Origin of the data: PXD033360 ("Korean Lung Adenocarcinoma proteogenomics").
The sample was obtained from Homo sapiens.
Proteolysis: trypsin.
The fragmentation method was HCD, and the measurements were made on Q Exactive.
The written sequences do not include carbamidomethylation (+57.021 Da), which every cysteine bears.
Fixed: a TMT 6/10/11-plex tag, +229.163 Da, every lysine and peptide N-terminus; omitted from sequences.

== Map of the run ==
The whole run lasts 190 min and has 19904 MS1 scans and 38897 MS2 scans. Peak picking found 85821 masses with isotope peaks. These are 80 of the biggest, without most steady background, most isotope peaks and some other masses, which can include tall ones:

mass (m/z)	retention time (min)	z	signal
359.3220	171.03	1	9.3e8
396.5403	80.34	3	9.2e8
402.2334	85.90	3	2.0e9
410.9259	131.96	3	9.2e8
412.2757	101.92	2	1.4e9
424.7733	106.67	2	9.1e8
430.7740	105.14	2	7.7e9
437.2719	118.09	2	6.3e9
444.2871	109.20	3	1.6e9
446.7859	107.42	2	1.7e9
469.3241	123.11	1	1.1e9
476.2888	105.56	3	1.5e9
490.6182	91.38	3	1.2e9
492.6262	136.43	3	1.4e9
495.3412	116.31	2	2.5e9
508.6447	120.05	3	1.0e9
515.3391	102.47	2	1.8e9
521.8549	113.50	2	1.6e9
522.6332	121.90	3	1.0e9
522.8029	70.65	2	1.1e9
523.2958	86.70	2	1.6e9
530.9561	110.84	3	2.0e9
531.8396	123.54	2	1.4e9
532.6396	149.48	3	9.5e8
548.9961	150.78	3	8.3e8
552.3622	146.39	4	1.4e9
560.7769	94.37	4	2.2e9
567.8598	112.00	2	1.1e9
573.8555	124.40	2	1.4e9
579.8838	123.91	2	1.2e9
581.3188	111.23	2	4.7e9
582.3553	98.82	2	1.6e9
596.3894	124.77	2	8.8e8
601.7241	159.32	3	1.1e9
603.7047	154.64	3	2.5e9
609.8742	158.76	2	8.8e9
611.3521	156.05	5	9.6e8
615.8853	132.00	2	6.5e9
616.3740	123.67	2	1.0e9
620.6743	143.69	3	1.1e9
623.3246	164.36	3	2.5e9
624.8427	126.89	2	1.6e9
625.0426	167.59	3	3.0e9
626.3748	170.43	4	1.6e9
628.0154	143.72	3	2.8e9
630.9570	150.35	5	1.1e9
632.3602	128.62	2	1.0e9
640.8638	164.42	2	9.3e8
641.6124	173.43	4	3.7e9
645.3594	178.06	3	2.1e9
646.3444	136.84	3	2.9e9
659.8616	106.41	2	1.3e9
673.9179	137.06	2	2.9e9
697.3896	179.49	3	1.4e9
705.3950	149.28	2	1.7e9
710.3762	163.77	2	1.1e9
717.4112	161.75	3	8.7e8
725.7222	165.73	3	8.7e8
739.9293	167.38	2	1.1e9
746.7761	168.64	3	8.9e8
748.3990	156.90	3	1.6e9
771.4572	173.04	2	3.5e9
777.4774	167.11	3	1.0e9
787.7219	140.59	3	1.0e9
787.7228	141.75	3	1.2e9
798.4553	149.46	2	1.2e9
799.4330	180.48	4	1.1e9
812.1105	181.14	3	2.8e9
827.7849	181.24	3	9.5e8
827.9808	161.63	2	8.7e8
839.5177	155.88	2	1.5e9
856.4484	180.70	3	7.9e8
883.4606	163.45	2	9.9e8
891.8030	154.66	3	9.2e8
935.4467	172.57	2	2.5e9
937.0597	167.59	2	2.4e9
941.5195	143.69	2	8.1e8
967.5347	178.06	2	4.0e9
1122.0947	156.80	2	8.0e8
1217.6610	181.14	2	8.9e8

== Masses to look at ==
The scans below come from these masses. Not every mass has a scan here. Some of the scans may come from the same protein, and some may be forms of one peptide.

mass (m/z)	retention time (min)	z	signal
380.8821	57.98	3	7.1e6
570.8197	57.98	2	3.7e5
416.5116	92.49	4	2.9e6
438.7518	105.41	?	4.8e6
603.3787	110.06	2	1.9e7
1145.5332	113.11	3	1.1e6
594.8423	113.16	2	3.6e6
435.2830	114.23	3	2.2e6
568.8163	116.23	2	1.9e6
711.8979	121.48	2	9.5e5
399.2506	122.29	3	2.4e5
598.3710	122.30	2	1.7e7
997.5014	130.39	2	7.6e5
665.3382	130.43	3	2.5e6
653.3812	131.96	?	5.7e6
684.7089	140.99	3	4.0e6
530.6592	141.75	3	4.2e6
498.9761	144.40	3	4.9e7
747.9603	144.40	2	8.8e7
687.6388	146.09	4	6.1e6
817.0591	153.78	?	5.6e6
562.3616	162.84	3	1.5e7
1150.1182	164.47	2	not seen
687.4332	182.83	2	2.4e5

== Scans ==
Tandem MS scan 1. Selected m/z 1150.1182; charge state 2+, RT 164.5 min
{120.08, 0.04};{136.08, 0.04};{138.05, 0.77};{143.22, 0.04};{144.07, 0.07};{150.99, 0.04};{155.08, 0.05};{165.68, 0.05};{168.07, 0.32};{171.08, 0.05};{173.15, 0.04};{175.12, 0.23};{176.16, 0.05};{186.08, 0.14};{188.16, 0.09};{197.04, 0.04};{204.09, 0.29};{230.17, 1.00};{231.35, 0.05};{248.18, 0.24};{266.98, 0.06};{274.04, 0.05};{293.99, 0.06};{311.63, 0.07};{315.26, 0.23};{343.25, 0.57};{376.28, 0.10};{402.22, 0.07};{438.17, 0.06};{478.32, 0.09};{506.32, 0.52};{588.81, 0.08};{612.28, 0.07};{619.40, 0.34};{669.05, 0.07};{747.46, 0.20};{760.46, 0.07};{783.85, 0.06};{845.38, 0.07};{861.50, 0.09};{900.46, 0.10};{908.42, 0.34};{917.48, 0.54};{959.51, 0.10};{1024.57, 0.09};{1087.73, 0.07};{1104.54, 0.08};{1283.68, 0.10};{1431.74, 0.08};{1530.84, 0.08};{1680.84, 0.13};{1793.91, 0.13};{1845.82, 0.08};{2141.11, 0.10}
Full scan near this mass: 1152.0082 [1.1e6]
Ranking:
1) LYIQNYTSAVPGTCLTIR, 0.99
From: Sorting nexin-27 (SNX27, Q96L92)
Assigned peaks:
136.08,immonium Y
175.12,y1
230.17,whole tag
315.26,a1
343.25,b1
478.32,a2
506.32,b2
619.40,b3
747.46,b4
861.50,b5
900.46,y8-NH3
917.48,y8
1024.57,b6
1283.68,b9
1680.84,y15
1793.91,y16

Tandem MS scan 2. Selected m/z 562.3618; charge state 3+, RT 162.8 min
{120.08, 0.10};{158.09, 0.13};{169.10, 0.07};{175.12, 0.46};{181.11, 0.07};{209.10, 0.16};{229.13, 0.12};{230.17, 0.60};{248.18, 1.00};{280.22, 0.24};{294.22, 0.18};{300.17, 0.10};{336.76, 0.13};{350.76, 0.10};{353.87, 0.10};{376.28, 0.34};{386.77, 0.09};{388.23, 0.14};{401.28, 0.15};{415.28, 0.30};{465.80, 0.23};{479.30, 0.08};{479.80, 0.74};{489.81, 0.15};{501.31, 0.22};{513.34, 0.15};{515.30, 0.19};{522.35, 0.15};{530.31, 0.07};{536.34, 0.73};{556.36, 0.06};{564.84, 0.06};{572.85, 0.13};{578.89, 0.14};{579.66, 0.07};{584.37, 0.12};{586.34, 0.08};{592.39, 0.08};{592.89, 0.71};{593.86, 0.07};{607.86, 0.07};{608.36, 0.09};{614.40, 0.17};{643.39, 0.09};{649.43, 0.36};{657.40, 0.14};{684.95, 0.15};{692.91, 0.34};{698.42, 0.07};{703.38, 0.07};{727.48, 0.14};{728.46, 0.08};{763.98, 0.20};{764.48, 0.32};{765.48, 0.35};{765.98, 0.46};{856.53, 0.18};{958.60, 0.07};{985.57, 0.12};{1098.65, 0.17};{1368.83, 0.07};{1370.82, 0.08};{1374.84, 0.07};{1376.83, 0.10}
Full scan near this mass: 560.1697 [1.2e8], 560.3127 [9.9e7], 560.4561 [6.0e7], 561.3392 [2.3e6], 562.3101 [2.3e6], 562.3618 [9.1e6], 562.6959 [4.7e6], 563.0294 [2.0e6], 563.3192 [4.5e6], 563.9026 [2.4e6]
Ranking:
1) KLEELLLAAAR, 0.99
From: Oxysterol-binding protein-related protein 1 (OSBPL1A, Q9BXW6)
Assigned peaks:
158.09,y1-NH3
175.12,y1
229.13,y2-NH3
230.17,whole tag
294.22,b1++
300.17,y3-NH3
350.76,b2++
388.23,y4
415.28,b3++
479.80,b4++
501.31,y5
536.34,b5++
556.36,precursor-H2O+++
584.37,b6-NH3++
592.89,b6++
614.40,y6
649.43,b7++
684.95,b8++
727.48,y7
856.53,y8
958.60,b4
985.57,y9
1098.65,y10

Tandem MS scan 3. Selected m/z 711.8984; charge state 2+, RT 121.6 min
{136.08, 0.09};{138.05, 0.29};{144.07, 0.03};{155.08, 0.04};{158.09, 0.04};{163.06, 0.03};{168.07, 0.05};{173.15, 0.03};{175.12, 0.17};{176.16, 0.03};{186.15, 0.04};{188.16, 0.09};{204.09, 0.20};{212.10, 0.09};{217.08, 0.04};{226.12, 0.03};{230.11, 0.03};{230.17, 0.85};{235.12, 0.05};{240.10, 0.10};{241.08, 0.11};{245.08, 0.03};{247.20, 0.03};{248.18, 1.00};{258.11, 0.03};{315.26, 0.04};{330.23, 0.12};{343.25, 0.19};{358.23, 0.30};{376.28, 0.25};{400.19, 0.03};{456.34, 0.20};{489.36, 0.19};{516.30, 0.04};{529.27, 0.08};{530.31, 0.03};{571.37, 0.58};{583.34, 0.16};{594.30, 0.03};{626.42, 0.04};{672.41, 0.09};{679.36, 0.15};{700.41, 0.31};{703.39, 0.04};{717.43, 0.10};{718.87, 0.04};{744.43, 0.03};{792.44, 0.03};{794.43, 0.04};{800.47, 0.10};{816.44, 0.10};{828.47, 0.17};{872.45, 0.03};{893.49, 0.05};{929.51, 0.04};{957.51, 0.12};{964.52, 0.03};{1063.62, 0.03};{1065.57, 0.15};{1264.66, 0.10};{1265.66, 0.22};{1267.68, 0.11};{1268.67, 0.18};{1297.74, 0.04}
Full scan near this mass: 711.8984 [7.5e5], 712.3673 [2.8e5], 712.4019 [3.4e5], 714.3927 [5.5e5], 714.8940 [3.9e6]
Ranking:
1) QTGYLTIGGQR, 0.90
From: Dual specificity mitogen-activated protein kinase kinase 7 (MAP2K7, O14733)
Assigned peaks:
136.08,immonium Y
158.09,y1-NH3
175.12,y1
230.17,whole tag
330.23,a1
358.23,b1
400.19,y4-NH3
516.30,b3
530.31,y5
679.36,b4
703.39,precursor-NH3++
744.43,y7
792.44,b5
893.49,b6
964.52,y9
1065.57,y10

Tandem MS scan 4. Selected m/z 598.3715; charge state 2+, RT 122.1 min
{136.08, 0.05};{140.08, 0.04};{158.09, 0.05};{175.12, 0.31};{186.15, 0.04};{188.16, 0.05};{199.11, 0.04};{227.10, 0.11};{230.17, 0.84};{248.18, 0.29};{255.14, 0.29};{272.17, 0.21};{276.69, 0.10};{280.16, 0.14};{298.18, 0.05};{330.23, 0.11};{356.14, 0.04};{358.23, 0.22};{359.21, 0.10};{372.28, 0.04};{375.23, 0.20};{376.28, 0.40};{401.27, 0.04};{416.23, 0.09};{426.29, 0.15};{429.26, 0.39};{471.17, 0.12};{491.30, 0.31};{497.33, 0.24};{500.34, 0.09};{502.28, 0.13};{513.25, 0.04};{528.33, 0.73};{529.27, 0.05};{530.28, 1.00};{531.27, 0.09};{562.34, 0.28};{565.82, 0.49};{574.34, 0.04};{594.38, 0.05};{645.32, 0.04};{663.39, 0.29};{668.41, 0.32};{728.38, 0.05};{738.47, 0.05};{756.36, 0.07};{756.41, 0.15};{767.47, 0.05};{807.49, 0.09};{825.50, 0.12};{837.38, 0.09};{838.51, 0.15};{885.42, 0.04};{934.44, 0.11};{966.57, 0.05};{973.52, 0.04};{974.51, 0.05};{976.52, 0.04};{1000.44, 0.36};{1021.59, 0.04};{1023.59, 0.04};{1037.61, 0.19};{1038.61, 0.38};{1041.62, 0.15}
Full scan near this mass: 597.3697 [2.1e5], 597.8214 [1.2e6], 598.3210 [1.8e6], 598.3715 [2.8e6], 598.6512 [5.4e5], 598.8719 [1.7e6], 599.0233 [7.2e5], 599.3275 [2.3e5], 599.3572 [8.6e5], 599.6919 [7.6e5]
Ranking:
1) QAVPISVPR, 0.99
From: Sorting nexin-27 (SNX27, Q96L92)
Assigned peaks:
158.09,y1-NH3
175.12,y1
230.17,whole tag
255.14,y2-NH3
272.17,y2
280.16,int(PIS-H2O)
298.18,int(PIS)
330.23,a1
358.23,b1
375.23,y7-H2O++
401.27,a2
429.26,b2
500.34,a3
528.33,b3
668.41,y6
738.47,b5
767.47,y7
807.49,b6-H2O
825.50,b6
838.51,y8

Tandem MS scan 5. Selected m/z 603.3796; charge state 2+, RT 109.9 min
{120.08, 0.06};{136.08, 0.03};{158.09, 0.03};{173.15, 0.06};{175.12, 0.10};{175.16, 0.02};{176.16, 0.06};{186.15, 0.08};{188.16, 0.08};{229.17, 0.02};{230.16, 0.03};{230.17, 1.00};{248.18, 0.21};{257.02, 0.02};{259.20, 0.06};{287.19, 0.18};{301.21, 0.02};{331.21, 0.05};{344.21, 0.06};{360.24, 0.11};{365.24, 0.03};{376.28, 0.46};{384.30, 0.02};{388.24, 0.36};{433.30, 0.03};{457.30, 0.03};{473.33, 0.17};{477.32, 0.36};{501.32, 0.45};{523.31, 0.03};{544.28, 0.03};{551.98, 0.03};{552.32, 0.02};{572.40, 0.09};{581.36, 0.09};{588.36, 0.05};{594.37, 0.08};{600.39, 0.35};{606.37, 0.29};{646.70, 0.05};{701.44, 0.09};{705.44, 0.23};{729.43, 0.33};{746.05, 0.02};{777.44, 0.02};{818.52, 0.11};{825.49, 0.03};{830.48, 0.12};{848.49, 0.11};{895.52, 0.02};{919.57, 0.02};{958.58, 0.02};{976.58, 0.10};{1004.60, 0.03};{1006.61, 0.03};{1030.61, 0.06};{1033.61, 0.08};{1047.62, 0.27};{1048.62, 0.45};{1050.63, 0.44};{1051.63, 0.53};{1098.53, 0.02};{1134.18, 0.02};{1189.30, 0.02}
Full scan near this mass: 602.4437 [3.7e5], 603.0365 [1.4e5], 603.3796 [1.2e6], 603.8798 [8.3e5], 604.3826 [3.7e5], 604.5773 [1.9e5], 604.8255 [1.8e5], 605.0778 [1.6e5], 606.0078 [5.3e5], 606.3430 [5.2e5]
Ranking:
1) GTLVQ(deam)TK, 0.99
From: Histone H1.4 (H1-4, P10412) (or a close relative)
Assigned peaks:
230.17,whole tag
259.20,a1
287.19,b1
344.21,y4-H2O++
360.24,a2
376.28,y1
388.24,b2
473.33,a3
477.32,y2
501.32,b3
572.40,a4
588.36,y3-H2O
594.37,precursor-H2O++
600.39,b4
606.37,y3
701.44,a5
705.44,y4
729.43,b5
818.52,y5
830.48,b6
919.57,y6

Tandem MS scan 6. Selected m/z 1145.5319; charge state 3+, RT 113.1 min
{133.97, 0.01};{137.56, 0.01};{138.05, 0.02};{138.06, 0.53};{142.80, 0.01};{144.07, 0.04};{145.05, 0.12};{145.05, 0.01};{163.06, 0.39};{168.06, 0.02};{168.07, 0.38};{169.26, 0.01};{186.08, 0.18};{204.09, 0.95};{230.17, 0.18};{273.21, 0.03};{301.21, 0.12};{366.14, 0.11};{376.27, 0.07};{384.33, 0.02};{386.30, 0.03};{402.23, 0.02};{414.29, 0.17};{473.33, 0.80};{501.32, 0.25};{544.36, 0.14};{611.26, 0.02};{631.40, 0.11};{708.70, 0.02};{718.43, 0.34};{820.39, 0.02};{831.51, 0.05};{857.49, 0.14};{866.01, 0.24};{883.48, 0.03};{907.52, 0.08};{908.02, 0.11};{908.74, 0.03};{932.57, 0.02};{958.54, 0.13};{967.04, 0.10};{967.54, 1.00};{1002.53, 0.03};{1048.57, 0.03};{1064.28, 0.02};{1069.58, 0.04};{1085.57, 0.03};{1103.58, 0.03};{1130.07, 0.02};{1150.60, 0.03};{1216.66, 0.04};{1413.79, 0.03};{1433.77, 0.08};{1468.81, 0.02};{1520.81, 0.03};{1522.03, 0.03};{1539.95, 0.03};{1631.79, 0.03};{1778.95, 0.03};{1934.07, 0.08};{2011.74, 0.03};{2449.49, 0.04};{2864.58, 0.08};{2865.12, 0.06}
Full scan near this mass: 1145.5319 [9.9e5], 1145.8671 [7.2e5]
Ranking:
1) ALSPN(HexNAc2Hex8)STISSAPK picked at isotope +1, 0.90
From: SUN domain-containing protein 2 (SUN2, Q9UH99)
Assigned peaks:
138.06,HexNAc fragment oxonium
144.07,HexNAc fragment oxonium
168.07,HexNAc-2H2O oxonium
186.08,HexNAc-H2O oxonium
204.09,HexNAc oxonium
230.17,whole tag
273.21,a1
301.21,b1
366.14,HexHexNAc oxonium
376.27,y1
386.30,a2
414.29,b2
473.33,y2
501.32,b3
544.36,y3
631.40,y4
718.43,y5
831.51,y6
866.01,Y0++
932.57,y7
967.54,Y1++
1413.79,y12-NH3
1934.07,Y1

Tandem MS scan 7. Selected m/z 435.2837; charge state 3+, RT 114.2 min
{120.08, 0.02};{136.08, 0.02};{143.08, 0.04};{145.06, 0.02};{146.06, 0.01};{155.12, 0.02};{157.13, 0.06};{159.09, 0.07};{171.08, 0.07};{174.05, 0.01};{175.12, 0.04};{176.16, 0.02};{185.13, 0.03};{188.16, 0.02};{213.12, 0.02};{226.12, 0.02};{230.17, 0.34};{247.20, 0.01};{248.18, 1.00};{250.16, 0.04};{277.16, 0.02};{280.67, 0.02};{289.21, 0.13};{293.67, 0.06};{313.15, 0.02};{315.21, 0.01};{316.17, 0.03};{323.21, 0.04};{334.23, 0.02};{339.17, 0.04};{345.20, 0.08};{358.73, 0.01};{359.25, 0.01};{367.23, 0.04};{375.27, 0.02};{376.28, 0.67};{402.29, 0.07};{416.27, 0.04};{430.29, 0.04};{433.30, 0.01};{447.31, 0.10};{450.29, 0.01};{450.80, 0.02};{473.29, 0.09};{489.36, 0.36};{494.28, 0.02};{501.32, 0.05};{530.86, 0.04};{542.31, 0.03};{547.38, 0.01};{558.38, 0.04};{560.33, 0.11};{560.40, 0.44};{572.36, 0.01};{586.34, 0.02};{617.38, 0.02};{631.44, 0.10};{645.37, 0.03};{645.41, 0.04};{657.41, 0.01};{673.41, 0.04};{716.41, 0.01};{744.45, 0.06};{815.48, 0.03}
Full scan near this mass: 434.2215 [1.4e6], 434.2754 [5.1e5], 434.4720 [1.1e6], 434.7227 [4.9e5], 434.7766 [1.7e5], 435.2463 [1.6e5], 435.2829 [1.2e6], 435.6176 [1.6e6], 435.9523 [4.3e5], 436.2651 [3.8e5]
Ranking:
1) SGVSLAALK, 0.99
From: Histone H1.4 (H1-4, P10412) (or a close relative)
Assigned peaks:
143.08,int(AA)
157.13,int(LA-CO)
185.13,int(LA)
230.17,whole tag
289.21,a1
359.25,y1-NH3
376.28,y1
473.29,b3
489.36,y2
542.31,b4-H2O
560.33,b4
560.40,y3
631.44,y4
645.41,a5
673.41,b5
744.45,b6
815.48,b7

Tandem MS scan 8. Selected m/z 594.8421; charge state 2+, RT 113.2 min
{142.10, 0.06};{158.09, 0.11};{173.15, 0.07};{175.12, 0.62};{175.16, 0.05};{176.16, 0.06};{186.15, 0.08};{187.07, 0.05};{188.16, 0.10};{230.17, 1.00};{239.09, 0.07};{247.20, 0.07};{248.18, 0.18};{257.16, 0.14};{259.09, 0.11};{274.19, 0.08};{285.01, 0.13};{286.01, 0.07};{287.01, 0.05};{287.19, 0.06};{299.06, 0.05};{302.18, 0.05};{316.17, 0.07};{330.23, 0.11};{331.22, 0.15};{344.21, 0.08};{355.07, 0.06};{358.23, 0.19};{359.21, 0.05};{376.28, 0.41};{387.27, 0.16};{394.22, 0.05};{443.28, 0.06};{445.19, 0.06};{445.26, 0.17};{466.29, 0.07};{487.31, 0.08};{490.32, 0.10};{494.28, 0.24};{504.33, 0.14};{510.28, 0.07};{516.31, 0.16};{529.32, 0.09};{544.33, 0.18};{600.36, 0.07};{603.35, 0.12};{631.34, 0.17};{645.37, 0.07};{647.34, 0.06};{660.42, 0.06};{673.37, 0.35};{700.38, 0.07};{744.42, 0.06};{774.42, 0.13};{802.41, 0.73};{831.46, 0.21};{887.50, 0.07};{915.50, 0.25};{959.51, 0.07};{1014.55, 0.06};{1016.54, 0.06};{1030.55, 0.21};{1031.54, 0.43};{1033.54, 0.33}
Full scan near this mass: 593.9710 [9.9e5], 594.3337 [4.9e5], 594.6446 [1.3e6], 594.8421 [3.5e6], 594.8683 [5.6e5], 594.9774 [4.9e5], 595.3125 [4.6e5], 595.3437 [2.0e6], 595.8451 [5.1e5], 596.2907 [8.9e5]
Ranking:
1) QSVEEIVR, 0.99
From: Phosphoglucomutase-like protein 5 (PGM5, Q15124)
Assigned peaks:
158.09,y1-NH3
175.12,y1
230.17,whole tag
257.16,y2-NH3
274.19,y2
330.23,a1
358.23,b1
387.27,y3
445.19,int(SVEE)
445.26,b2
516.31,y4
544.33,b3
673.37,b4
744.42,y6
774.42,a5
802.41,b5
831.46,y7
887.50,a6
915.50,b6

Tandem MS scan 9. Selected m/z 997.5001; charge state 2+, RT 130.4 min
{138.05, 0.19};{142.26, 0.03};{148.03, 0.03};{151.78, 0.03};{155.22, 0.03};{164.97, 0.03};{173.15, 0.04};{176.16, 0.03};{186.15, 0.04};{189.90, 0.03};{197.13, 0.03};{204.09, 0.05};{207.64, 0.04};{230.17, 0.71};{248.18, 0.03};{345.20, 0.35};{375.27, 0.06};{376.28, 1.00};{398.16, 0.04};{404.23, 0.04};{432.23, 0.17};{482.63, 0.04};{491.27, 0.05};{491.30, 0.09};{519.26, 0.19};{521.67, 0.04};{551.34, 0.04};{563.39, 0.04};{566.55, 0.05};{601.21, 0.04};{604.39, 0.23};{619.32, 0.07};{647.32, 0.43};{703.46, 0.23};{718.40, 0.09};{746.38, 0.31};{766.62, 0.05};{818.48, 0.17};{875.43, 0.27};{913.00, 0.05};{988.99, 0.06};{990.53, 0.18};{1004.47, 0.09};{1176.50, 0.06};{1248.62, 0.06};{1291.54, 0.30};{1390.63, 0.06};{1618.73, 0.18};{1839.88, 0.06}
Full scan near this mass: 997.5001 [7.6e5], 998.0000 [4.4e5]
Ranking:
1) DSSQVEEGDDVLDK, 0.99
From: Ral GTPase-activating protein subunit alpha-2 (RALGAPA2, Q2PPJ7)
Assigned peaks:
230.17,whole tag
345.20,b1
376.28,y1
404.23,a2
432.23,b2
491.27,a3
491.30,y2
519.26,b3
604.39,y3
619.32,a4
647.32,b4
703.46,y4
718.40,a5
746.38,b5
818.48,y5
875.43,b6
988.99,precursor-NH3++
990.53,y7
1004.47,b7
1248.62,y9
1291.54,b10
1390.63,b11
1618.73,b13

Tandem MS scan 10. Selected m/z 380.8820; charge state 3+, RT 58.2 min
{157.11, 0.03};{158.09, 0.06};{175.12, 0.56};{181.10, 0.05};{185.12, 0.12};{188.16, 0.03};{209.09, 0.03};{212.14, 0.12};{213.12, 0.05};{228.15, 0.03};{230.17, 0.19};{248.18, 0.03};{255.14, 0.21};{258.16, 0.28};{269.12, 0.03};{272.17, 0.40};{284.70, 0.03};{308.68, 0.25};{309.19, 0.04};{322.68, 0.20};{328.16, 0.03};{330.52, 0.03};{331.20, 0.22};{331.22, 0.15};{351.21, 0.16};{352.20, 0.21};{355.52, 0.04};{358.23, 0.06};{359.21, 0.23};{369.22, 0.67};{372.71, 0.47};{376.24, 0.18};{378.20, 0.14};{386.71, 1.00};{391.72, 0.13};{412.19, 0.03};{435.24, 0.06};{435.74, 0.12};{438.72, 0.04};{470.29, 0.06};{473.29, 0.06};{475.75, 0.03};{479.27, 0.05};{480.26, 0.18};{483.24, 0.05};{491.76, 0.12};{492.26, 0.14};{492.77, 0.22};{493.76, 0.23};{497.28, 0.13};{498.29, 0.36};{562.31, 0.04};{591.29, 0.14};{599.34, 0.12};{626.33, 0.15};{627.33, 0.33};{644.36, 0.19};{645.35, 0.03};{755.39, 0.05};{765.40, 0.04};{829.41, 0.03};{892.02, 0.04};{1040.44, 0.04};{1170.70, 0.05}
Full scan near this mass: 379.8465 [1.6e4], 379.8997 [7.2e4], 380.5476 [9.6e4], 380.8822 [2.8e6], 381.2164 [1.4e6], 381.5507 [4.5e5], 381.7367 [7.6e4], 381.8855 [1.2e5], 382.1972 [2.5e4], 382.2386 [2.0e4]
Ranking:
1) EREQPPR, 0.99
From: Non-POU domain-containing octamer-binding protein (NONO, Q15233) (or a close relative)
Assigned peaks:
157.11,y1-H2O
158.09,y1-NH3
175.12,y1
185.12,y3++
230.17,whole tag
255.14,y2-NH3
258.16,b2++
272.17,y2
322.68,b3++
331.22,a1
351.21,y3-H2O
352.20,y3-NH3
359.21,b1
369.22,y3
378.20,b4-NH3++
386.71,b4++
391.72,y6++
435.24,b5++
479.27,y4-H2O
480.26,y4-NH3
497.28,y4
498.29,b2-NH3
626.33,y5
627.33,b3-NH3
644.36,b3
755.39,b4-NH3
765.40,y6-NH3

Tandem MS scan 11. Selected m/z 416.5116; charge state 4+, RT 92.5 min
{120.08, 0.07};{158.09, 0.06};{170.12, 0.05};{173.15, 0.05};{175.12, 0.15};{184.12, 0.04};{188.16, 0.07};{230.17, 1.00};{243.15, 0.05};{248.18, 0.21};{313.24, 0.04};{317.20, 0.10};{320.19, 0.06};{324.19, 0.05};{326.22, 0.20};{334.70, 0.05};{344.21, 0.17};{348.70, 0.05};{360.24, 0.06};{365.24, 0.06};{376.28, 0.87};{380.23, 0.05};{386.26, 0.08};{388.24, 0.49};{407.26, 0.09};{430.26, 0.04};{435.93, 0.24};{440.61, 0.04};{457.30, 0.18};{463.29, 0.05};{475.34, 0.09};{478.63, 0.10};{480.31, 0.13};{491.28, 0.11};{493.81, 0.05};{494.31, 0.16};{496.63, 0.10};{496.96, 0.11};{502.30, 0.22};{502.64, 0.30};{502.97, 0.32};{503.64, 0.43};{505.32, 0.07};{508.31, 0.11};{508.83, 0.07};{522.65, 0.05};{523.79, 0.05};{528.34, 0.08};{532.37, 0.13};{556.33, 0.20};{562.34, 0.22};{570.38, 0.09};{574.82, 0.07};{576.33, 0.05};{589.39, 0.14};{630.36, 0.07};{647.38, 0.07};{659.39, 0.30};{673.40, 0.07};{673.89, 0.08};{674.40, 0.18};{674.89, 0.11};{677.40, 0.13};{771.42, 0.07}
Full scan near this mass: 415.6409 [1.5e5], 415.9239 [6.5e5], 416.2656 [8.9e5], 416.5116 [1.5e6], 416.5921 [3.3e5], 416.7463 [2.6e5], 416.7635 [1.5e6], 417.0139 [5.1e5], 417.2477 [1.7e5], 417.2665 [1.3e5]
Ranking:
1) NFRKPGEK, 0.99
From: Non-POU domain-containing octamer-binding protein (NONO, Q15233)
Assigned peaks:
120.08,immonium F
230.17,whole tag
324.19,b3++
344.21,b1
376.28,y1
440.61,y7+++
463.29,a2
491.28,b2
494.31,b4-NH3++
505.32,y2
508.83,y5++
562.34,y3
630.36,b3-NH3
647.38,b3
659.39,y4
Likely also present: SAPATGGVK/3 at m/z 415.92, with b2 388.24, y2 475.34, y3 532.37, b4 556.33, y4 589.39, b7 771.42

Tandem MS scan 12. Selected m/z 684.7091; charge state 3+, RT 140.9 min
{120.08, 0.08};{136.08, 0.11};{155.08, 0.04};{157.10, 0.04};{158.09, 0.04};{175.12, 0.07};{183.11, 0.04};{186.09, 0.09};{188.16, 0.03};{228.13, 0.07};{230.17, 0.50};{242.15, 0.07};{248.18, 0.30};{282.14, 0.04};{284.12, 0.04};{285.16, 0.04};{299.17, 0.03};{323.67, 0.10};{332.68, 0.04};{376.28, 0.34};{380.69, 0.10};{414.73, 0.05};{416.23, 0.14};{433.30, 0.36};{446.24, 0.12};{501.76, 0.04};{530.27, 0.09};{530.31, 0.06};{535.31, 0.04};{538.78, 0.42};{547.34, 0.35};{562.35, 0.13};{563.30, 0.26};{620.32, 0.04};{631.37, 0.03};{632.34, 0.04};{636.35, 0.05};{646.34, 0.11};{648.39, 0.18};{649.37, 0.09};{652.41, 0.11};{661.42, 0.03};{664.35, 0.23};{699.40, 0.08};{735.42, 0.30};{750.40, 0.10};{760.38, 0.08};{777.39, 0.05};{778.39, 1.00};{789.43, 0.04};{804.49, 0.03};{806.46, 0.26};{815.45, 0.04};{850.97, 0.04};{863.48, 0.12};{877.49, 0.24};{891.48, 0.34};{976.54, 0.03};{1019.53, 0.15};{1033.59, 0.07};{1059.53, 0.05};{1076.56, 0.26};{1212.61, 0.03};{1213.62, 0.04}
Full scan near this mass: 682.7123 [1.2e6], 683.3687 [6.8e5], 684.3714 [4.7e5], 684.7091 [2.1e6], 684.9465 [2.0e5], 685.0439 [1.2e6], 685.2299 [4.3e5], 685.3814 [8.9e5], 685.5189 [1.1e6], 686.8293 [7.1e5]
Ranking:
1) GEFTNLQGVAASTNGK, 0.99
From: Tripartite motif-containing protein 2 (TRIM2, Q9C040)
Assigned peaks:
120.08,immonium F
157.10,int(GV)
158.09,int(QG-CO)
186.09,int(QG)
228.13,int(NL)
230.17,whole tag
242.15,int(LQ)
285.16,int(QGV)
299.17,int(LQG)
376.28,y1
416.23,b2
433.30,y2
530.31,y3-NH3
535.31,a3
547.34,y3
563.30,b3
631.37,y4-NH3
636.35,a4
646.34,b4-H2O
648.39,y4
664.35,b4
735.42,y5
750.40,a5
760.38,b5-H2O
778.39,b5
789.43,y6-NH3
806.46,y6
863.48,a6
877.49,y7
891.48,b6
1019.53,b7
1033.59,y9
1059.53,b8-NH3
1076.56,b8

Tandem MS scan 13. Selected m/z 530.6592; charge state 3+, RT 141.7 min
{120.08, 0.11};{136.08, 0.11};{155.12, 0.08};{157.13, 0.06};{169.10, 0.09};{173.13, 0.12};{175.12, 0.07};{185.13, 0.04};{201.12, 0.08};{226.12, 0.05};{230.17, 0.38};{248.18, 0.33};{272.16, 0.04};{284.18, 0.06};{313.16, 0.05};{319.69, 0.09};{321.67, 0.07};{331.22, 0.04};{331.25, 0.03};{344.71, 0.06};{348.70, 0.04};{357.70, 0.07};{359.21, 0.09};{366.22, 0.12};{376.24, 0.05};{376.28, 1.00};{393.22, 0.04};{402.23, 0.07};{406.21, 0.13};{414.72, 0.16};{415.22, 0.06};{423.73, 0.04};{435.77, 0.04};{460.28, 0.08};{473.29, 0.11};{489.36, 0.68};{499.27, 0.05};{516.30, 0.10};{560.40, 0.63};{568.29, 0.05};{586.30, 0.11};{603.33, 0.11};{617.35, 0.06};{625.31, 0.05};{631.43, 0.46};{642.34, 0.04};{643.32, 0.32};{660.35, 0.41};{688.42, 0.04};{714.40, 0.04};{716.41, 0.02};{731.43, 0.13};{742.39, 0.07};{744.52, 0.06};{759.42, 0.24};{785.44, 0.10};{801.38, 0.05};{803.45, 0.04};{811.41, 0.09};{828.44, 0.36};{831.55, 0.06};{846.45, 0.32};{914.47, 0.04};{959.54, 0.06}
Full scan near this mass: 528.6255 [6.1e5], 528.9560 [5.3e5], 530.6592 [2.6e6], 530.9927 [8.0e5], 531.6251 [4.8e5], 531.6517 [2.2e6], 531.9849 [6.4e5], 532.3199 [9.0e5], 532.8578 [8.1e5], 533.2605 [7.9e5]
Relative to scan 7, the neutral mass is about 286.13 Da heavier. The peaks in common include scan 7's y1, y2, y3 and y4. Moved by the same mass: that scan's b3 to 759.42 (b5 here), b4 to 846.45 (b6 here), b5 to 959.54 (b7 here).
Ranking:
1) ER(cit)SGVSLAALK, 0.90
From: Histone H1.4 (H1-4, P10412) (or a close relative)
Assigned peaks:
157.13,int(LA-CO)
173.13,int(SL-CO)
185.13,int(LA)
201.12,int(SL)
230.17,whole tag
272.16,int(SLA)
321.67,b4-H2O++
331.22,a1
359.21,b1
376.28,y1
414.72,b6-H2O++
415.22,b6-NH3++
423.73,b6++
489.36,y2
499.27,b2-NH3
516.30,b2
560.40,y3
586.30,b3-NH3
603.33,b3
631.43,y4
642.34,b4-H2O
643.32,b4-NH3
660.35,b4
731.43,a5
742.39,b5-NH3
744.52,y5
759.42,b5
828.44,b6-H2O
831.55,y6
846.45,b6
959.54,b7

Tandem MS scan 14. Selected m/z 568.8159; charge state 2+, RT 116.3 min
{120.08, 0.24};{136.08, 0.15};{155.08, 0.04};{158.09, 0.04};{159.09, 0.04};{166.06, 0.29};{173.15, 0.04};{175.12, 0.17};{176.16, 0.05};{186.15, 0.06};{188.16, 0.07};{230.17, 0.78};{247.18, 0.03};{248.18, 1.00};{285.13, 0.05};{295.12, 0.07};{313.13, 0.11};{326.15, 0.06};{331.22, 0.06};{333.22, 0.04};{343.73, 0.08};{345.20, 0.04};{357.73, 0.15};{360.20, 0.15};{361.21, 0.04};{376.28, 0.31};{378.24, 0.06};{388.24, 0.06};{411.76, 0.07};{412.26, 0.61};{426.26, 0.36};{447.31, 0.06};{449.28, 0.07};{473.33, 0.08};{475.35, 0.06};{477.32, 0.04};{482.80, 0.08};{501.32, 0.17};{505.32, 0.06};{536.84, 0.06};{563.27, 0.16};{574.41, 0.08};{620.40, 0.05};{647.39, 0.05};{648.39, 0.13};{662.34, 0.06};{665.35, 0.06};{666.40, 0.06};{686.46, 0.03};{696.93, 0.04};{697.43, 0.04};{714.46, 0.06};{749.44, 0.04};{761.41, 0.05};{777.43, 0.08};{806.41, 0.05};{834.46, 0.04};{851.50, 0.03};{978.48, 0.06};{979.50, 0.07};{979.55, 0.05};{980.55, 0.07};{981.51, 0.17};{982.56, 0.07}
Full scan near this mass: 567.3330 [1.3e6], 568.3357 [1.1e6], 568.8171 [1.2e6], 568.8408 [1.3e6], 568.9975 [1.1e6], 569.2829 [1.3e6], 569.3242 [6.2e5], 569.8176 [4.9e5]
Ranking:
1) TGLFEGQR, 0.99
From: Phosphoglucomutase-like protein 5 (PGM5, Q15124)
Assigned peaks:
120.08,immonium F
158.09,y1-NH3
175.12,y1
230.17,whole tag
331.22,b1
360.20,y3
388.24,b2
473.33,a3
501.32,b3
620.40,a4
648.39,b4
749.44,a5
777.43,b5
806.41,y7
834.46,b6

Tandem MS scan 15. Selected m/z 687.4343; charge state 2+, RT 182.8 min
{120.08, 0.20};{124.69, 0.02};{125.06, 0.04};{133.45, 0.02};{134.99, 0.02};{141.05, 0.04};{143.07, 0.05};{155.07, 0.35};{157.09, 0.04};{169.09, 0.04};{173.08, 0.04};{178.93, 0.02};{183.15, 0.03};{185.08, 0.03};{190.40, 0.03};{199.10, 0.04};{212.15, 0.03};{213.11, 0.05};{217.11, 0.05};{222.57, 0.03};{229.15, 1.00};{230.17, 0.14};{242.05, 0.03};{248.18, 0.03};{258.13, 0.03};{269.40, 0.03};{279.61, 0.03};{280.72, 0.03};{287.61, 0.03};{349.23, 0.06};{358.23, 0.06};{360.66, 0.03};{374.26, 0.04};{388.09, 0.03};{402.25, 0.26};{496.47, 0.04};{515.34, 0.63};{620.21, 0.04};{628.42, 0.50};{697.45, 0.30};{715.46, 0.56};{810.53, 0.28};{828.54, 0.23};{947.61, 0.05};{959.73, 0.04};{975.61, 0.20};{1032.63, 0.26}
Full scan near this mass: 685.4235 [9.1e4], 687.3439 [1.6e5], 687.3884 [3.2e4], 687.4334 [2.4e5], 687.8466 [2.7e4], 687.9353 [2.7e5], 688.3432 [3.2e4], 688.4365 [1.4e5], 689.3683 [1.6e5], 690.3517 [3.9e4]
Ranking:
1) TALLSLFGIPL, 0.99
From: SUN domain-containing protein 2 (SUN2, Q9UH99)
Assigned peaks:
120.08,immonium F
229.15,y2
230.17,whole tag
374.26,a2
402.25,b2
515.34,b3
628.42,b4
697.45,b5-H2O
715.46,b5
810.53,b6-H2O
828.54,b6
947.61,a7
975.61,b7
1032.63,b8

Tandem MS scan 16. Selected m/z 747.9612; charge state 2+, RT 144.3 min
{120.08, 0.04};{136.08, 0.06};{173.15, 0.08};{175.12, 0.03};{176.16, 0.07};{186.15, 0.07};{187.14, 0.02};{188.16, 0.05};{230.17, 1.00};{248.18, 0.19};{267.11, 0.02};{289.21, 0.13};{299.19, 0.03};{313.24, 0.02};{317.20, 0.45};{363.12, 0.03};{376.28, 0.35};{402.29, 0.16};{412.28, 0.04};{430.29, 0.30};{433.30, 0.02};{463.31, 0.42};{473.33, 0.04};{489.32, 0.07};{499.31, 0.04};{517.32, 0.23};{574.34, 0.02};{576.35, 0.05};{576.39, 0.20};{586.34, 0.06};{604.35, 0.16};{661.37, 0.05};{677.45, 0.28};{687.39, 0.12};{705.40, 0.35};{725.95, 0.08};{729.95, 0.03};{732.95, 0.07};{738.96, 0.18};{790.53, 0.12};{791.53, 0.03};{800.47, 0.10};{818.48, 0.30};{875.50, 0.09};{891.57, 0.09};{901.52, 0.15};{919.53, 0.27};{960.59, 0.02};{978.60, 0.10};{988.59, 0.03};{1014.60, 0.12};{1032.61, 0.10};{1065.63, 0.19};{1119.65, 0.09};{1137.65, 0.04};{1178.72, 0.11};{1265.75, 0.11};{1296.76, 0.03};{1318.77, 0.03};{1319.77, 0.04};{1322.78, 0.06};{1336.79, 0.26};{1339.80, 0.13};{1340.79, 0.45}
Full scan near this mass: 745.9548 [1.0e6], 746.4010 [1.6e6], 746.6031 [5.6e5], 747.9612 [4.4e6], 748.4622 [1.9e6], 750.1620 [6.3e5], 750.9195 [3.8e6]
Ranking:
1) SLSSTLTLSK, 0.99
From: Immunoglobulin kappa constant (IGKC, P01834) (or a close relative)
Assigned peaks:
230.17,whole tag
289.21,a1
317.20,b1
376.28,y1
402.29,a2
412.28,b2-H2O
430.29,b2
463.31,y2
489.32,a3
499.31,b3-H2O
517.32,b3
576.35,a4
576.39,y3
586.34,b4-H2O
604.35,b4
677.45,y4
687.39,b5-H2O
705.40,b5
738.96,precursor-H2O++
800.47,b6-H2O
818.48,b6
891.57,y6
901.52,b7-H2O
919.53,b7
960.59,y7-H2O
978.60,y7
1014.60,b8-H2O
1032.61,b8
1065.63,y8
1119.65,b9
1178.72,y9

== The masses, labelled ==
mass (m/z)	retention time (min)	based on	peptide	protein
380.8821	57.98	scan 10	EREQPPR	NONO (or a close relative)
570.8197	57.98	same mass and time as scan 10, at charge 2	EREQPPR	NONO (or a close relative)
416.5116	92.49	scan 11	NFRKPGEK	NONO
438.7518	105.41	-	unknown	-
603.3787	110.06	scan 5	GTLVQ(deam)TK	H1-4 (or a close relative)
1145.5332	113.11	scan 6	ALSPN(HexNAc2Hex8)STISSAPK picked at isotope +1	SUN2
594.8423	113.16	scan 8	QSVEEIVR	PGM5
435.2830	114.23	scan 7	SGVSLAALK	H1-4 (or a close relative)
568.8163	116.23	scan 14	TGLFEGQR	PGM5
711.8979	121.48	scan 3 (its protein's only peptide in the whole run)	QTGYLTIGGQR	MAP2K7 (rests on one peptide)
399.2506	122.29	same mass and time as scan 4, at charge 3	QAVPISVPR	SNX27
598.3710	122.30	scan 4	QAVPISVPR	SNX27
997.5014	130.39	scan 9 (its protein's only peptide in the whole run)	DSSQVEEGDDVLDK	RALGAPA2 (rests on one peptide)
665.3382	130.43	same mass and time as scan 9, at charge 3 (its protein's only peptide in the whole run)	DSSQVEEGDDVLDK	RALGAPA2 (rests on one peptide)
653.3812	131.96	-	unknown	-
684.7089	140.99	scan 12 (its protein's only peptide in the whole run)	GEFTNLQGVAASTNGK	TRIM2 (rests on one peptide)
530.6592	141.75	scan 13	ER(cit)SGVSLAALK	H1-4 (or a close relative)
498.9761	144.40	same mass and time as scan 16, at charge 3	SLSSTLTLSK	IGKC (or a close relative)
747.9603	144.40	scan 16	SLSSTLTLSK	IGKC (or a close relative)
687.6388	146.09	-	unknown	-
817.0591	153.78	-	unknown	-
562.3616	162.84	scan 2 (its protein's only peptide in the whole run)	KLEELLLAAAR	OSBPL1A (rests on one peptide)
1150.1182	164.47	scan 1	LYIQNYTSAVPGTCLTIR	SNX27
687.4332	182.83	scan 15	TALLSLFGIPL	SUN2

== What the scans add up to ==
- Scans 1 and 4: 2 peptides of Sorting nexin-27 (SNX27, Q96L92). These scans cover residues 161-169 and 341-358 of its 541 residues.
- Scans 5, 7 and 13: 3 peptides of Histone H1.4 (H1-4, P10412). These scans cover residues 53-63 and 91-97 of its 219 residues. Each could also come from a close relative.
- Scans 6 and 15: 2 peptides of SUN domain-containing protein 2 (SUN2, Q9UH99). These scans cover residues 571-581 and 632-644 of its 717 residues.
- Scans 8 and 14: 2 peptides of Phosphoglucomutase-like protein 5 (PGM5, Q15124). These scans cover residues 31-38 and 412-419 of its 567 residues.
- Scans 10 and 11: 2 peptides of Non-POU domain-containing octamer-binding protein (NONO, Q15233). These scans cover residues 61-68 and 250-256 of its 471 residues. 1 of the peptides could also come from a close relative.